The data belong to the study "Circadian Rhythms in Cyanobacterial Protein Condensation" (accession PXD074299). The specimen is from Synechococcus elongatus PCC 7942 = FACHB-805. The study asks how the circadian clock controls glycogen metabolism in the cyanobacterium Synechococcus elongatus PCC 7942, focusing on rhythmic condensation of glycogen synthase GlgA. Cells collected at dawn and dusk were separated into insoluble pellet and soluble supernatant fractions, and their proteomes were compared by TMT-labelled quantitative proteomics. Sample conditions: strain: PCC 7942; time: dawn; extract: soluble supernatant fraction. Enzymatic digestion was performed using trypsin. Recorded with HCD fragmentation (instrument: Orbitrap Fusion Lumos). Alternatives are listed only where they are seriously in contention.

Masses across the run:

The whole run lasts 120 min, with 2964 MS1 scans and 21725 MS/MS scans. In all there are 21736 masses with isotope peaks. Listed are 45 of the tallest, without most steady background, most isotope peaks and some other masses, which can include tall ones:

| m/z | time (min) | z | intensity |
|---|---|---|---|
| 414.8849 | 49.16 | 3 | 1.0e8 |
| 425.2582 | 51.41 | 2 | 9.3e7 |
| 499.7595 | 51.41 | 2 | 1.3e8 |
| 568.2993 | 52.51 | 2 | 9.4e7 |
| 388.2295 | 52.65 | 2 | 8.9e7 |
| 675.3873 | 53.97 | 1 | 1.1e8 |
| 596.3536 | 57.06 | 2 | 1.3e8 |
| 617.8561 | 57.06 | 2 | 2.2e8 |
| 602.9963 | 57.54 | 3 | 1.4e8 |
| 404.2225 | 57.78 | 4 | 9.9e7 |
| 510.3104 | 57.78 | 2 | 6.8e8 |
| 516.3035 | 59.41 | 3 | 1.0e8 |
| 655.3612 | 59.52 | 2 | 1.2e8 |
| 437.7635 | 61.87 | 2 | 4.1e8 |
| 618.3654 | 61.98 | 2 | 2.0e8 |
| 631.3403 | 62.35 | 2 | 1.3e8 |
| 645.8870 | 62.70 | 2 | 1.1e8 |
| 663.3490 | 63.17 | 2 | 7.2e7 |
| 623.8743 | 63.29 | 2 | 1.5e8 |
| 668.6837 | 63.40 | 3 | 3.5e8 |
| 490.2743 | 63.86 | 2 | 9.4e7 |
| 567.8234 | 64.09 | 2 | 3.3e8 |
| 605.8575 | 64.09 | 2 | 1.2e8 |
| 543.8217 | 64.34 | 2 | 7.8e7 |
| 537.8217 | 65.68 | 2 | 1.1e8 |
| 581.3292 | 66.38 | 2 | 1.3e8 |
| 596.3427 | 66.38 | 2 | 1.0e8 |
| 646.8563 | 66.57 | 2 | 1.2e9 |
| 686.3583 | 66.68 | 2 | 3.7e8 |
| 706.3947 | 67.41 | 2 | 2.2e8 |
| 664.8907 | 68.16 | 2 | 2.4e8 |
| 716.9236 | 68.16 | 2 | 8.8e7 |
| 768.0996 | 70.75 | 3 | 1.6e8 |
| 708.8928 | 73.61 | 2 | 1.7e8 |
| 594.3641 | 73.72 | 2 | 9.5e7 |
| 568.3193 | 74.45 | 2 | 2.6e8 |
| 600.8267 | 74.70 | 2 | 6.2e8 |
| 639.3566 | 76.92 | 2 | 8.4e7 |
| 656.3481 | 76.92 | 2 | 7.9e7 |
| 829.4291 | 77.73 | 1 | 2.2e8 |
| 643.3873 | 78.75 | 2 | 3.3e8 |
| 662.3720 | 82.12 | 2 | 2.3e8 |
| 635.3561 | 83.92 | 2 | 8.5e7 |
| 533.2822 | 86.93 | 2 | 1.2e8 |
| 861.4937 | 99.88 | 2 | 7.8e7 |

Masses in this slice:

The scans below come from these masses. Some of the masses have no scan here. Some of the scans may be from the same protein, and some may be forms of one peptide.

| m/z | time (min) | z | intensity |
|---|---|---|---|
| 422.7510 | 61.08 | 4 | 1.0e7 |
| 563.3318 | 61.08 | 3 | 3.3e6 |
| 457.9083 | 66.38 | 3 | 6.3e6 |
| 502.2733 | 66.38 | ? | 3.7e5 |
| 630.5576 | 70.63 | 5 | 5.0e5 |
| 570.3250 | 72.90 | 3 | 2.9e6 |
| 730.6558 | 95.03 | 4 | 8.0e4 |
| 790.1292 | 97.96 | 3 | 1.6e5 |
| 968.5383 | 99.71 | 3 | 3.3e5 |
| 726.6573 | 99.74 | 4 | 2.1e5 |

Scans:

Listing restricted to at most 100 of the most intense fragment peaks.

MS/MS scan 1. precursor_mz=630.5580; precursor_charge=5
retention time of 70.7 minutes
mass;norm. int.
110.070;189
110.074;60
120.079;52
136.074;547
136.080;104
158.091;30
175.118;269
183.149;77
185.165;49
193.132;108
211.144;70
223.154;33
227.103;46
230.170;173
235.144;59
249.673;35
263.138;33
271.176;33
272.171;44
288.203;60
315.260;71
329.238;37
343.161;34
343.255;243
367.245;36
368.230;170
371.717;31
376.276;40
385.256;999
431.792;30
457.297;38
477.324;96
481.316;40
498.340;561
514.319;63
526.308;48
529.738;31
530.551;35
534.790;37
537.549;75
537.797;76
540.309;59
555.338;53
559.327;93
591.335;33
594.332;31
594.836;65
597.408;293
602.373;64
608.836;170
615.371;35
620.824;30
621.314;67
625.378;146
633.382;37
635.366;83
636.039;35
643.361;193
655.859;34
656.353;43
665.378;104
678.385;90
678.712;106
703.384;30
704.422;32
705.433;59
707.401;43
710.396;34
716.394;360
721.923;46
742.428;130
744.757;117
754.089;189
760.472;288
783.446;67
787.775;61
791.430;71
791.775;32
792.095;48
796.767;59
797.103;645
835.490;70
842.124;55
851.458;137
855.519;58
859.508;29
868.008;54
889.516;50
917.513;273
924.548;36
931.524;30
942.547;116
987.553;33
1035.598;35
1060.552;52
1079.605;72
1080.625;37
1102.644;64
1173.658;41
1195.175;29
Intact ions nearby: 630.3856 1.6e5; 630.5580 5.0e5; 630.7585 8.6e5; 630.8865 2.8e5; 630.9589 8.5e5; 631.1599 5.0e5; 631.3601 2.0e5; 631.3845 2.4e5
Peak assignments: imm(H) (110.07) | imm(Y) (136.07) | y1-NH3 (158.09) | y1 (175.12) | LP-CO internal (183.15) | y3²⁺ (193.13) | LP internal (211.14) | whole tag (230.17) | YV-CO internal (235.14) | y4²⁺ (249.67) | YV internal (263.14) | y2-NH3 (271.18) | y2 (288.20) | b1 (329.24) | GGEV internal (343.16) | y3-H2O (367.25) | y3-NH3 (368.23) | y3 (385.26) | b3 (457.30) | y4-NH3 (481.32) | y4 (498.34) | b4 (514.32) | b9²⁺ (540.31) | y5 (597.41) | b10²⁺ (608.84) | a5 (615.37) | b16³⁺ (635.37) | b5 (643.36) | b11²⁺ (665.38) | b17³⁺ (678.39) | b17³⁺ 13C (678.71) | b18³⁺ (716.39) | b12²⁺ (721.92) | b6 (742.43) | b19³⁺ (754.09) | y6 (760.47) | b20³⁺ (797.10) | b14²⁺ (835.49) | b21³⁺ (851.46) | b7 (855.52) | y7 (889.52) | b8 (942.55) | b9 (1079.61) | b9 13C (1080.63)
Candidate: [+229.1629]-VAGGEVLSHHIIARPHENLEYVLPIR
Certainty: confident
Could also be: none in contention

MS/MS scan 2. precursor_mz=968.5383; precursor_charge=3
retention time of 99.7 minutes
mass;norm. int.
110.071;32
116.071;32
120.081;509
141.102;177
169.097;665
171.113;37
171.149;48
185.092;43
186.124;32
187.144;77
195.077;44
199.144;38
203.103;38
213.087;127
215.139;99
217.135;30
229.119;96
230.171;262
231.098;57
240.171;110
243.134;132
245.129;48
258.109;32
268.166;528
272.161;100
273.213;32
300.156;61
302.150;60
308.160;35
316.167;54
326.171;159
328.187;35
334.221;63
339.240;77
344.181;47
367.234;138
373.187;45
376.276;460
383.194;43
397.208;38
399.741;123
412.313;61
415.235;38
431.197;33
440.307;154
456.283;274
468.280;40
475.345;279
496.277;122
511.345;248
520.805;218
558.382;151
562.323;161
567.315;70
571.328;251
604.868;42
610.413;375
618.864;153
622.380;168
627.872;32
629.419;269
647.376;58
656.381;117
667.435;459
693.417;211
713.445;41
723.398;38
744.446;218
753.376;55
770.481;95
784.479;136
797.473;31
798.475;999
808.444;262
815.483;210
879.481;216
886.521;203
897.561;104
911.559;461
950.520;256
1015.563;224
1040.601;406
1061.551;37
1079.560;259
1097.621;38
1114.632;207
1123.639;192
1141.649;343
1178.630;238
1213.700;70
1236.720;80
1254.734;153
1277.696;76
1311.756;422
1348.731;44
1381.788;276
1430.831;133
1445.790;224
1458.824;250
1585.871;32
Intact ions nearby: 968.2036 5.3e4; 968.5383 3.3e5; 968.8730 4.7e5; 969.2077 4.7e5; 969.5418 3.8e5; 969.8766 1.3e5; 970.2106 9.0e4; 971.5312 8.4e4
Peak assignments: imm(F) (120.08) | PA-CO internal (141.10) | PA internal (169.10) | AV internal (171.11) | VV-CO internal (171.15) | TL-CO internal (187.14) | VV internal (199.14) | ET-CO internal (203.10) | ET-H2O internal (213.09) | TL internal (215.14) | MI-CO internal (217.14) | VE internal (229.12) | whole tag (230.17) | ET internal (231.10) | IE internal (243.13) | MI internal (245.13) | AAD internal (258.11) | PAV internal (268.17) | TLG internal (272.16) | VEA internal (300.16) | GMI internal (302.15) | FPA internal (316.17) | IET-H2O internal (326.17) | VVE internal (328.19) | IET internal (344.18) | PAVV internal (367.23) | GFPA internal (373.19) | y1 (376.28) | a2 (412.31) | LGFP internal (415.24) | GMIE internal (431.20) | b2 (440.31) | y2 (475.35) | PAVVE internal (496.28) | b3 (511.35) | y3-CH4SO (558.38) | PAVVEA internal (567.32) | b4 (610.41) | y3 (622.38) | y4-CH4SO (629.42) | b5 (667.44) | y4 (693.42) | y12²⁺ (723.40) | y5-CH4SO (744.45) | a6 (770.48) | b6 (798.48) | y5 (808.44) | y6-CH4SO (815.48) | y6 (879.48) | y7-CH4SO (886.52) | b7 (911.56) | y7 (950.52) | y8-CH4SO (1015.56) | b8 (1040.60) | y8-H2O (1061.55) | y8 (1079.56) | y9-CH4SO (1114.63) | b9-H2O (1123.64) | b9 (1141.65) | y9 (1178.63) | y10-CH4SO (1213.70) | b10-H2O (1236.72) | b10 (1254.73) | y10 (1277.70) | b11 (1311.76) | y11 (1348.73) | y12-CH4SO (1381.79) | a12 (1430.83) | y12 (1445.79) | b12 (1458.82) | y14-CH4SO (1585.87)
Candidate: [+229.1629]-PIAVGMIETLGFPAVVEAADAM[+15.9949]VK[+229.1629]
Certainty: confident
Could also be: none in contention

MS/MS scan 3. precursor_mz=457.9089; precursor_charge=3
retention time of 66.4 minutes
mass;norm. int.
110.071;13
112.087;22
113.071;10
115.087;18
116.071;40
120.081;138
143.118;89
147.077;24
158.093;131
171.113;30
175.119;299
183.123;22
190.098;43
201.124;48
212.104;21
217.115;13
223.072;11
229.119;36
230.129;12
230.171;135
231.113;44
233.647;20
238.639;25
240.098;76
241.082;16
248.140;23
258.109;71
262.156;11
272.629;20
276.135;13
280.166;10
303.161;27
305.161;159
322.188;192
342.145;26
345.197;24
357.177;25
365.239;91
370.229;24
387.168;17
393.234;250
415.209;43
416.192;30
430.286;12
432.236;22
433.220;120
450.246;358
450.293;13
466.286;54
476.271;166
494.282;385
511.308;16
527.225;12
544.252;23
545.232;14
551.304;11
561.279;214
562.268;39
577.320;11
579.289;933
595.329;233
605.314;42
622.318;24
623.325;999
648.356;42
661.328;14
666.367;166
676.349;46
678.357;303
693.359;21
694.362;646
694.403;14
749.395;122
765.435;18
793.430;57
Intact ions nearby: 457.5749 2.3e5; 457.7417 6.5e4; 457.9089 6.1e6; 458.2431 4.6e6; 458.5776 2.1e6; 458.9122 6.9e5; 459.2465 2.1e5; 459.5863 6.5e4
Peak assignments: imm(R-NH3) (112.09) | imm(F) (120.08) | AV-CO internal (143.12) | y1-NH3 (158.09) | AV internal (171.11) | y1 (175.12) | VE-CO internal (201.12) | y3-NH3²⁺ (217.12) | VE internal (229.12) | whole tag (230.17) | EQ-H2O internal (240.10) | QF-CO internal (248.14) | EQ internal (258.11) | QF internal (276.14) | y2-NH3 (305.16) | y2 (322.19) | VEQ internal (357.18) | a1 (365.24) | b1 (393.23) | y3-H2O (432.24) | y3-NH3 (433.22) | y3 (450.25) | a2 (466.29) | b2-H2O (476.27) | b2 (494.28) | y4-H2O (561.28) | y4-NH3 (562.27) | y4 (579.29) | a3 (595.33) | b3-H2O (605.31) | b3 (623.33) | y5-NH3 (661.33) | a4 (666.37) | b4-H2O (676.35) | y5 (678.36) | b4 (694.36) | y6 (749.40) | a5 (765.44) | b5 (793.43)
Candidate: [+229.1629]-YTEAVEQFR
Certainty: confident
Could also be: none in contention

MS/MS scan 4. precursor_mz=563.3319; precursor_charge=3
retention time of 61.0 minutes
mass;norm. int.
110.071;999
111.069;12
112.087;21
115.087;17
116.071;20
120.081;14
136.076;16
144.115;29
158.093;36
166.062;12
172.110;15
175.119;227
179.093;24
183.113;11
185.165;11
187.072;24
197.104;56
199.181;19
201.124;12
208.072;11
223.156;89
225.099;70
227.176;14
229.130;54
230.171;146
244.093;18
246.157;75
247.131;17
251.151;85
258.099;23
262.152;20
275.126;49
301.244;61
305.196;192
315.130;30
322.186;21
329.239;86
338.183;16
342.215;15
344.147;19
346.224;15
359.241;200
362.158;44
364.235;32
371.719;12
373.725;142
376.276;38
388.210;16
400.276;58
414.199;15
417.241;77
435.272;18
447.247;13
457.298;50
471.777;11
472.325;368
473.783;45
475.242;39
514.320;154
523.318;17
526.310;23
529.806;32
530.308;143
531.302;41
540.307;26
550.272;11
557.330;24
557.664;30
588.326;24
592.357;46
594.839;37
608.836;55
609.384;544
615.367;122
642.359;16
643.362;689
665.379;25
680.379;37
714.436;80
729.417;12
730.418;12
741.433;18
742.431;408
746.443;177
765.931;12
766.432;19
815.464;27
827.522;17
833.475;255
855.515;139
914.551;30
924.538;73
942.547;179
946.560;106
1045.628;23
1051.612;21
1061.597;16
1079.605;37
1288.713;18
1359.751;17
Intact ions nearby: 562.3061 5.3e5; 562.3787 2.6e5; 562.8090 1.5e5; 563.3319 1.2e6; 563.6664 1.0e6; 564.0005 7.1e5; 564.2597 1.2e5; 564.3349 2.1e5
Compared with scan 1, the neutral mass is about 1460.78 Da lighter. Recurring here: that scan's b6, b7, b8, b9, b9²⁺, b10²⁺, b11²⁺ and y1.
Peak assignments: imm(H) (110.07) | imm(R-NH3) (112.09) | y1-NH3 (158.09) | y1 (175.12) | LS-H2O internal (183.11) | GE internal (187.07) | SH-CO internal (197.10) | II-CO internal (199.18) | LS internal (201.12) | HI-CO internal (223.16) | SH internal (225.10) | II internal (227.18) | y2-NH3 (229.13) | whole tag (230.17) | GGE internal (244.09) | y2 (246.16) | HH-CO internal (247.13) | HI internal (251.15) | HH internal (275.13) | a1 (301.24) | y5²⁺ (305.20) | AGGE internal (315.13) | b1 (329.24) | LSH internal (338.18) | y3-NH3 (342.22) | SHH-H2O internal (344.15) | y3 (359.24) | SHH internal (362.16) | HII internal (364.24) | y6²⁺ (373.73) | HHI internal (388.21) | b2 (400.28) | y7²⁺ (417.24) | HIIA internal (435.27) | b3 (457.30) | y4 (472.33) | y8²⁺ (473.78) | LSHH internal (475.24) | b4 (514.32) | y9²⁺ (523.32) | b9-H2O²⁺ (531.30) | b9²⁺ (540.31) | precursor-H2O³⁺ (557.33) | precursor-H2O³⁺ 13C (557.66) | y5-NH3 (592.36) | b10²⁺ (608.84) | y5 (609.38) | a5 (615.37) | b5 (643.36) | b11²⁺ (665.38) | y13²⁺ (680.38) | a6 (714.44) | y6-NH3 (729.42) | b6 (742.43) | y6 (746.44) | y7-H2O (815.46) | a7 (827.52) | y7 (833.48) | b7 (855.52) | a8 (914.55) | b8-H2O (924.54) | b8 (942.55) | y8 (946.56) | y9 (1045.63) | a9 (1051.61) | b9-H2O (1061.60) | b9 (1079.61) | y12 (1288.71) | y13 (1359.75)
Candidate: [+229.1629]-VAGGEVLSHHIIAR
Certainty: confident
Could also be: none in contention

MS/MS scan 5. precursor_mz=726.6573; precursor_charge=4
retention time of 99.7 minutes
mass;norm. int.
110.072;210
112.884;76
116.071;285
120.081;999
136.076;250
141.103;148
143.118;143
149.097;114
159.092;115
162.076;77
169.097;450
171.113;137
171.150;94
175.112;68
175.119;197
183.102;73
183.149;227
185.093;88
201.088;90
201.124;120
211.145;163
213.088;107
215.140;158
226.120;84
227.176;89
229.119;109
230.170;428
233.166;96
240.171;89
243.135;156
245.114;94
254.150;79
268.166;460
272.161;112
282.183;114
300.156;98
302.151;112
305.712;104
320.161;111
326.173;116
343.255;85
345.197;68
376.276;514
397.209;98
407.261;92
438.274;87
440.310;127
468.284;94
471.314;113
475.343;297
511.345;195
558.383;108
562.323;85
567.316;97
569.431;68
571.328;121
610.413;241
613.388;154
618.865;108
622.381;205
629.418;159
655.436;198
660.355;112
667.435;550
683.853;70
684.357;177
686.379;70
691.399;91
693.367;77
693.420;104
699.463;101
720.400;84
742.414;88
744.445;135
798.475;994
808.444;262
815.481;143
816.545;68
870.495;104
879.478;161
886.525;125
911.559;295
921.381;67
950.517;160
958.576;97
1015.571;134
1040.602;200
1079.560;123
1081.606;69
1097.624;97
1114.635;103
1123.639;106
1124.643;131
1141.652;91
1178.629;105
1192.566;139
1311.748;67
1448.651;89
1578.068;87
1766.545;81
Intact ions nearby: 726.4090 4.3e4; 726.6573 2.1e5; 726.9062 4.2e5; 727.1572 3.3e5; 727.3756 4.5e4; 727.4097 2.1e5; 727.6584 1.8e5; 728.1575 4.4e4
The same neutral mass as scan 2, in a different charge state and at about the same time. Recurring here: scan 2's y2, y3, y4, y5, y6, y7, y8 and y9.
Peak assignments: imm(F) (120.08) | whole tag (230.17) | TLG-H2O internal (254.15) | PAV internal (268.17) | TLG internal (272.16) | VEA internal (300.16) | GMI internal (302.15) | y1 (376.28) | b2 (440.31) | y2 (475.34) | b3 (511.35) | y3-CH4SO (558.38) | PAVVEA internal (567.32) | b4 (610.41) | y3 (622.38) | y4-CH4SO (629.42) | b5 (667.44) | y4 (693.42) | y5-CH4SO (744.45) | b6 (798.48) | y5 (808.44) | y6-CH4SO (815.48) | y6 (879.48) | y7-CH4SO (886.53) | b7 (911.56) | y7 (950.52) | y8-CH4SO (1015.57) | b8 (1040.60) | y8 (1079.56) | y9-CH4SO (1114.64) | b9-H2O (1123.64) | b9-H2O 13C (1124.64) | b9 (1141.65) | y9 (1178.63) | b11 (1311.75)
Candidate: [+229.1629]-PIAVGMIETLGFPAVVEAADAM[+15.9949]VK[+229.1629]
Certainty: confident
Could also be: none in contention

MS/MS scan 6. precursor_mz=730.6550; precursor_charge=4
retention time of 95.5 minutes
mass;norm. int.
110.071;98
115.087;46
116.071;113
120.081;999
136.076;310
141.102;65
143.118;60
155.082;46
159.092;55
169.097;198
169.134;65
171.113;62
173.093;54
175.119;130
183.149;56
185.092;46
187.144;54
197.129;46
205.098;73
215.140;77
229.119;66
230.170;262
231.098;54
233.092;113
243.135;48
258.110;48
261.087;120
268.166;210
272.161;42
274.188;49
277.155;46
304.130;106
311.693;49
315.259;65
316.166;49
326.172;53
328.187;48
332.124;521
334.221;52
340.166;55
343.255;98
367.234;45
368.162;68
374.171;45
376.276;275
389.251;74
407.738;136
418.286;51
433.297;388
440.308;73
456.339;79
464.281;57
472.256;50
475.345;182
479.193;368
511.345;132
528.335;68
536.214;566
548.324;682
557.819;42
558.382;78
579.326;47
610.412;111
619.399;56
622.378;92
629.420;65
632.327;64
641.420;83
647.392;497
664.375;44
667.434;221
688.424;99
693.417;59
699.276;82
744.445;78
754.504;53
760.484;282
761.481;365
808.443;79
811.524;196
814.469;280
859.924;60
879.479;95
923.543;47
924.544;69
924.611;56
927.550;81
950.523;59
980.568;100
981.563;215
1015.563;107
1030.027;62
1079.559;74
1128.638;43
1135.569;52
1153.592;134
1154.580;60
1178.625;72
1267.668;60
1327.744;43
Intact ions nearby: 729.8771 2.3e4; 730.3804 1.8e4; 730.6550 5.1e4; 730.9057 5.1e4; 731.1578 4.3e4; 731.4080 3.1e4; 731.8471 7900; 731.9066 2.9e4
Compared with scan 5, the neutral mass is about 15.99 Da heavier. Shared peaks include that scan's y2, y3, y4, y5, y6, y7, y8 and y9. Moved by the same mass: scan 5's b6 to 814.47, b7 to 927.55, b11 to 1327.74.
Peak assignments: imm(F) (120.08) | whole tag (230.17) | AAD internal (258.11) | PAV internal (268.17) | TLG internal (272.16) | VGM[+15.9949] internal (304.13) | y3²⁺ (311.69) | FPA internal (316.17) | VVE internal (328.19) | PAVV internal (367.23) | y1 (376.28) | b2 (440.31) | y2 (475.35) | b3 (511.35) | y3-CH4SO (558.38) | b4 (610.41) | y3 (622.38) | y4-CH4SO (629.42) | b5 (667.43) | y4 (693.42) | y5-CH4SO (744.45) | y5 (808.44) | b6 (814.47) | y6 (879.48) | b7 (927.55) | y7 (950.52) | y8-CH4SO (1015.56) | y8 (1079.56) | y9 (1178.63) | b11 (1327.74)
Candidate: [+229.1629]-PIAVGM[+15.9949]IETLGFPAVVEAADAM[+15.9949]VK[+229.1629]
Certainty: confident
Could also be: none in contention

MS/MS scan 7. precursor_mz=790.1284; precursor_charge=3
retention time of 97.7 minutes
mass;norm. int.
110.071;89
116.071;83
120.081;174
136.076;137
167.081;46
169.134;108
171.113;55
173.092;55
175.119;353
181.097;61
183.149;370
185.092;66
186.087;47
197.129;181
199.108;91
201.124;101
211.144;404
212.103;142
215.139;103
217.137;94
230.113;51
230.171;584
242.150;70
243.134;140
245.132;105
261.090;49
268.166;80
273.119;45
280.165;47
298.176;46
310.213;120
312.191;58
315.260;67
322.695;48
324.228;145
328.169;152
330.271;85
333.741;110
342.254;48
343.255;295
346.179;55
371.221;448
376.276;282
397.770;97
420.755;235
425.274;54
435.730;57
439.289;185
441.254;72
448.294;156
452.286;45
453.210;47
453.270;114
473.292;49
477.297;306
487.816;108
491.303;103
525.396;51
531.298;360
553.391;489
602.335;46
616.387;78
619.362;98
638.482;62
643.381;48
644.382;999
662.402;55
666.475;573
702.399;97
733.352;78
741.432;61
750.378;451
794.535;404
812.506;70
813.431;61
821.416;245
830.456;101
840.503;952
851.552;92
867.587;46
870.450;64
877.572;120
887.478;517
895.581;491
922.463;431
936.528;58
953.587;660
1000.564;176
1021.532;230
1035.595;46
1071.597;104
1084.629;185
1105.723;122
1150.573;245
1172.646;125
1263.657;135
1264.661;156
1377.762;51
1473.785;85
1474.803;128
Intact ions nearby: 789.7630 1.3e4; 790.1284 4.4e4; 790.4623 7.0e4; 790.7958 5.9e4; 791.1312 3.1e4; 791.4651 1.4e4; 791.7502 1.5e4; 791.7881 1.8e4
Peak assignments: imm(Y) (136.08) | y1 (175.12) | whole tag (230.17) | y2-NH3 (273.12) | PTV-H2O internal (280.17) | PTV internal (298.18) | TPL internal (312.19) | a1 (315.26) | PLL internal (324.23) | b1 (343.26) | TPLL internal (425.27) | PLLQ internal (452.29) | y3 (453.21) | PLLE internal (453.27) | a3 (525.40) | b3 (553.39) | a4 (638.48) | b4 (666.48) | y6-NH3 (733.35) | y6 (750.38) | b5 (794.54) | y7 (821.42) | a6 (867.59) | b6-H2O (877.57) | b6 (895.58) | y8 (922.46) | y9 (1021.53) | b8 (1105.72) | y10 (1150.57) | y11 (1263.66) | y11 13C (1264.66) | y13 (1473.79) | y13 13C (1474.80)
Candidate: [+229.1629]-LPLLQTPLLEVTAPTVYDR
Certainty: confident
Could also be: none in contention

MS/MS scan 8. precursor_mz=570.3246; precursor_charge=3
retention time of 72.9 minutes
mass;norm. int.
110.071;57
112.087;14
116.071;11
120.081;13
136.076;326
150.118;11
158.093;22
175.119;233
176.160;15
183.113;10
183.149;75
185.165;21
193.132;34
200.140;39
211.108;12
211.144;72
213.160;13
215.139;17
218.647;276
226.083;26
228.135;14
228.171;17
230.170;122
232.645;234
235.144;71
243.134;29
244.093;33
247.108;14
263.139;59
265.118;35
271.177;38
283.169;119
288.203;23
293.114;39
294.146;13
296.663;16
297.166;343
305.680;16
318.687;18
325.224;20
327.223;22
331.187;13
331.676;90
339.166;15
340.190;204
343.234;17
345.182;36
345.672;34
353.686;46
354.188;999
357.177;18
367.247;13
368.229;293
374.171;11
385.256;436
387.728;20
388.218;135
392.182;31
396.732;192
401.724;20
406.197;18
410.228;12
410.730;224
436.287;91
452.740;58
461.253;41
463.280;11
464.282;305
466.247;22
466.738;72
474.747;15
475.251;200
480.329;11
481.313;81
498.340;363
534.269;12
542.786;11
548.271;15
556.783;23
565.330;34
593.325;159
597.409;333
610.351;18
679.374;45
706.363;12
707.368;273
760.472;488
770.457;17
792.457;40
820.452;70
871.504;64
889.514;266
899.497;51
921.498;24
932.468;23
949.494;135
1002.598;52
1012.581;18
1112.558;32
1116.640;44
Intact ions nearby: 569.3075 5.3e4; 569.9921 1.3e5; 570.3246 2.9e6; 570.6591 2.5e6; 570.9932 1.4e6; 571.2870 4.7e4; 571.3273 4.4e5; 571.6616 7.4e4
Relative to scan 1, this peptide measures about 1439.80 Da lighter. Shared peaks include that scan's y1, y2, y3, y3²⁺, y4, y5, y6 and y7.
Peak assignments: imm(H) (110.07) | imm(R-NH3) (112.09) | imm(Y) (136.08) | y1-NH3 (158.09) | y1 (175.12) | LP-CO internal (183.15) | VL-CO internal (185.17) | y3²⁺ (193.13) | NL-CO internal (200.14) | LP internal (211.14) | VL internal (213.16) | LE-CO internal (215.14) | EN-H2O internal (226.08) | NL internal (228.14) | whole tag (230.17) | b2²⁺ (232.65) | YV-CO internal (235.14) | LE internal (243.13) | EN internal (244.09) | YV internal (263.14) | EY-CO internal (265.12) | y2-NH3 (271.18) | y2 (288.20) | EY internal (293.11) | b3²⁺ (297.17) | b1 (327.22) | ENL-H2O internal (339.17) | b4-H2O²⁺ (345.18) | b4-NH3²⁺ (345.67) | b4²⁺ (354.19) | ENL internal (357.18) | y3-H2O (367.25) | y3-NH3 (368.23) | EYV-H2O internal (374.17) | y3 (385.26) | EYV internal (392.18) | b5-H2O²⁺ (401.72) | LEY internal (406.20) | b5²⁺ (410.73) | a2 (436.29) | b2 (464.28) | b6-H2O²⁺ (466.25) | b6-NH3²⁺ (466.74) | b6²⁺ (475.25) | y4-H2O (480.33) | y4-NH3 (481.31) | y4 (498.34) | b7-NH3²⁺ (548.27) | b7²⁺ (556.78) | a3 (565.33) | b3 (593.33) | y5 (597.41) | a4 (679.37) | b4 (707.37) | y6 (760.47) | a5 (792.46) | b5 (820.45) | y7-H2O (871.50) | y7 (889.51) | a6 (921.50) | b6-NH3 (932.47) | b6 (949.49) | y8 (1002.60) | b7 (1112.56) | y9 (1116.64)
Candidate: [+229.1629]-PHENLEYVLPIR
Certainty: confident
Could also be: none in contention

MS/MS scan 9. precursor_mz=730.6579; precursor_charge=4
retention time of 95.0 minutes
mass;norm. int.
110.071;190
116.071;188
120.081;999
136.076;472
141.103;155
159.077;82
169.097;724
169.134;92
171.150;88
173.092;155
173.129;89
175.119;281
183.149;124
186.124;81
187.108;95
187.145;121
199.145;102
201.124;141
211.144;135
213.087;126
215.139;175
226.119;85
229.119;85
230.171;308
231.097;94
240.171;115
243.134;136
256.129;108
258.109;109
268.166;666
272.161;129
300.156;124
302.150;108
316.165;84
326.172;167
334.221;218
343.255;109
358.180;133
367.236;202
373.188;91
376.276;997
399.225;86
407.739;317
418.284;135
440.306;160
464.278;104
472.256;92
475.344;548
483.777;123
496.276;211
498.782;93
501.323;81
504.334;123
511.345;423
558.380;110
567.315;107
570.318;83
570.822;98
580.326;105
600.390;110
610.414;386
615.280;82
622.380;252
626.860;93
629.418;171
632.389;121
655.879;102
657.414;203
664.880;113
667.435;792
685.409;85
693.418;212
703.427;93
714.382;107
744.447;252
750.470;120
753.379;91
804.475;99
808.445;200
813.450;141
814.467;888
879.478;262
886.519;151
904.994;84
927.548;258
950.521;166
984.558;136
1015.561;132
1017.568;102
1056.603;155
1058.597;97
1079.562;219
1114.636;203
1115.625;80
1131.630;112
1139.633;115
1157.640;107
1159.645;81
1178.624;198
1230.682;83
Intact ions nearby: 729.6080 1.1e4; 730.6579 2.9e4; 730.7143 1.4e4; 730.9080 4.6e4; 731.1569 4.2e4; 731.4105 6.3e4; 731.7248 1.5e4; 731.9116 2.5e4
Same precursor as scan 6. The peaks in common include scan 6's y2, y3, y4, y5, y6, y7, y8 and y9.
Peak assignments: imm(F) (120.08) | whole tag (230.17) | AAD internal (258.11) | PAV internal (268.17) | TLG internal (272.16) | VEA internal (300.16) | GFP internal (302.15) | FPA internal (316.17) | PAVV internal (367.24) | GFPA internal (373.19) | y1 (376.28) | AVVE internal (399.23) | b2 (440.31) | y2 (475.34) | PAVVE internal (496.28) | b3 (511.35) | y3-CH4SO (558.38) | PAVVEA internal (567.32) | b4 (610.41) | y3 (622.38) | y4-CH4SO (629.42) | b5 (667.44) | y4 (693.42) | y5-CH4SO (744.45) | b6-CH4SO (750.47) | y5 (808.45) | b6 (814.47) | y6 (879.48) | y7-CH4SO (886.52) | b7 (927.55) | y7 (950.52) | y8-CH4SO (1015.56) | b8 (1056.60) | y8 (1079.56) | y9-CH4SO (1114.64) | y9-CH4SO 13C (1115.63) | b9-H2O (1139.63) | b9 (1157.64) | y9 (1178.62)
Candidate: [+229.1629]-PIAVGM[+15.9949]IETLGFPAVVEAADAM[+15.9949]VK[+229.1629]
Certainty: confident
Could also be: none in contention

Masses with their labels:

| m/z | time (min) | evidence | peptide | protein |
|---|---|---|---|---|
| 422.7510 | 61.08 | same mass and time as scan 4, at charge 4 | [+229.1629]-VAGGEVLSHHIIAR | ccmK2 |
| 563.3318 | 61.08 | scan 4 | [+229.1629]-VAGGEVLSHHIIAR | ccmK2 |
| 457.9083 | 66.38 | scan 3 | [+229.1629]-YTEAVEQFR | ccmK2 |
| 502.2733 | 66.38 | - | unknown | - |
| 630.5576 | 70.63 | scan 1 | [+229.1629]-VAGGEVLSHHIIARPHENLEYVLPIR | ccmK2 |
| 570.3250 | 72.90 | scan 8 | [+229.1629]-PHENLEYVLPIR | ccmK2 |
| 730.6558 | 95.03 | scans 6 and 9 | [+229.1629]-PIAVGM[+15.9949]IETLGFPAVVEAADAM[+15.9949]VK[+229.1629] | ccmK2 |
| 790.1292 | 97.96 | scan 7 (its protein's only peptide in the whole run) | [+229.1629]-LPLLQTPLLEVTAPTVYDR | MscS Mechanosensitive ion channel (Q8VPU8) (rests on one peptide) |
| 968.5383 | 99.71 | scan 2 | [+229.1629]-PIAVGMIETLGFPAVVEAADAM[+15.9949]VK[+229.1629] | ccmK2 |
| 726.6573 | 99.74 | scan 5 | [+229.1629]-PIAVGMIETLGFPAVVEAADAM[+15.9949]VK[+229.1629] | ccmK2 |

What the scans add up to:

- Scans 1, 2, 3, 4, 5, 6, 8 and 9: 5 peptides of Carboxysome shell protein CcmK2 (ccmK2, Q03511). These scans cover residues 2-25 and 67-101 of its 102 residues.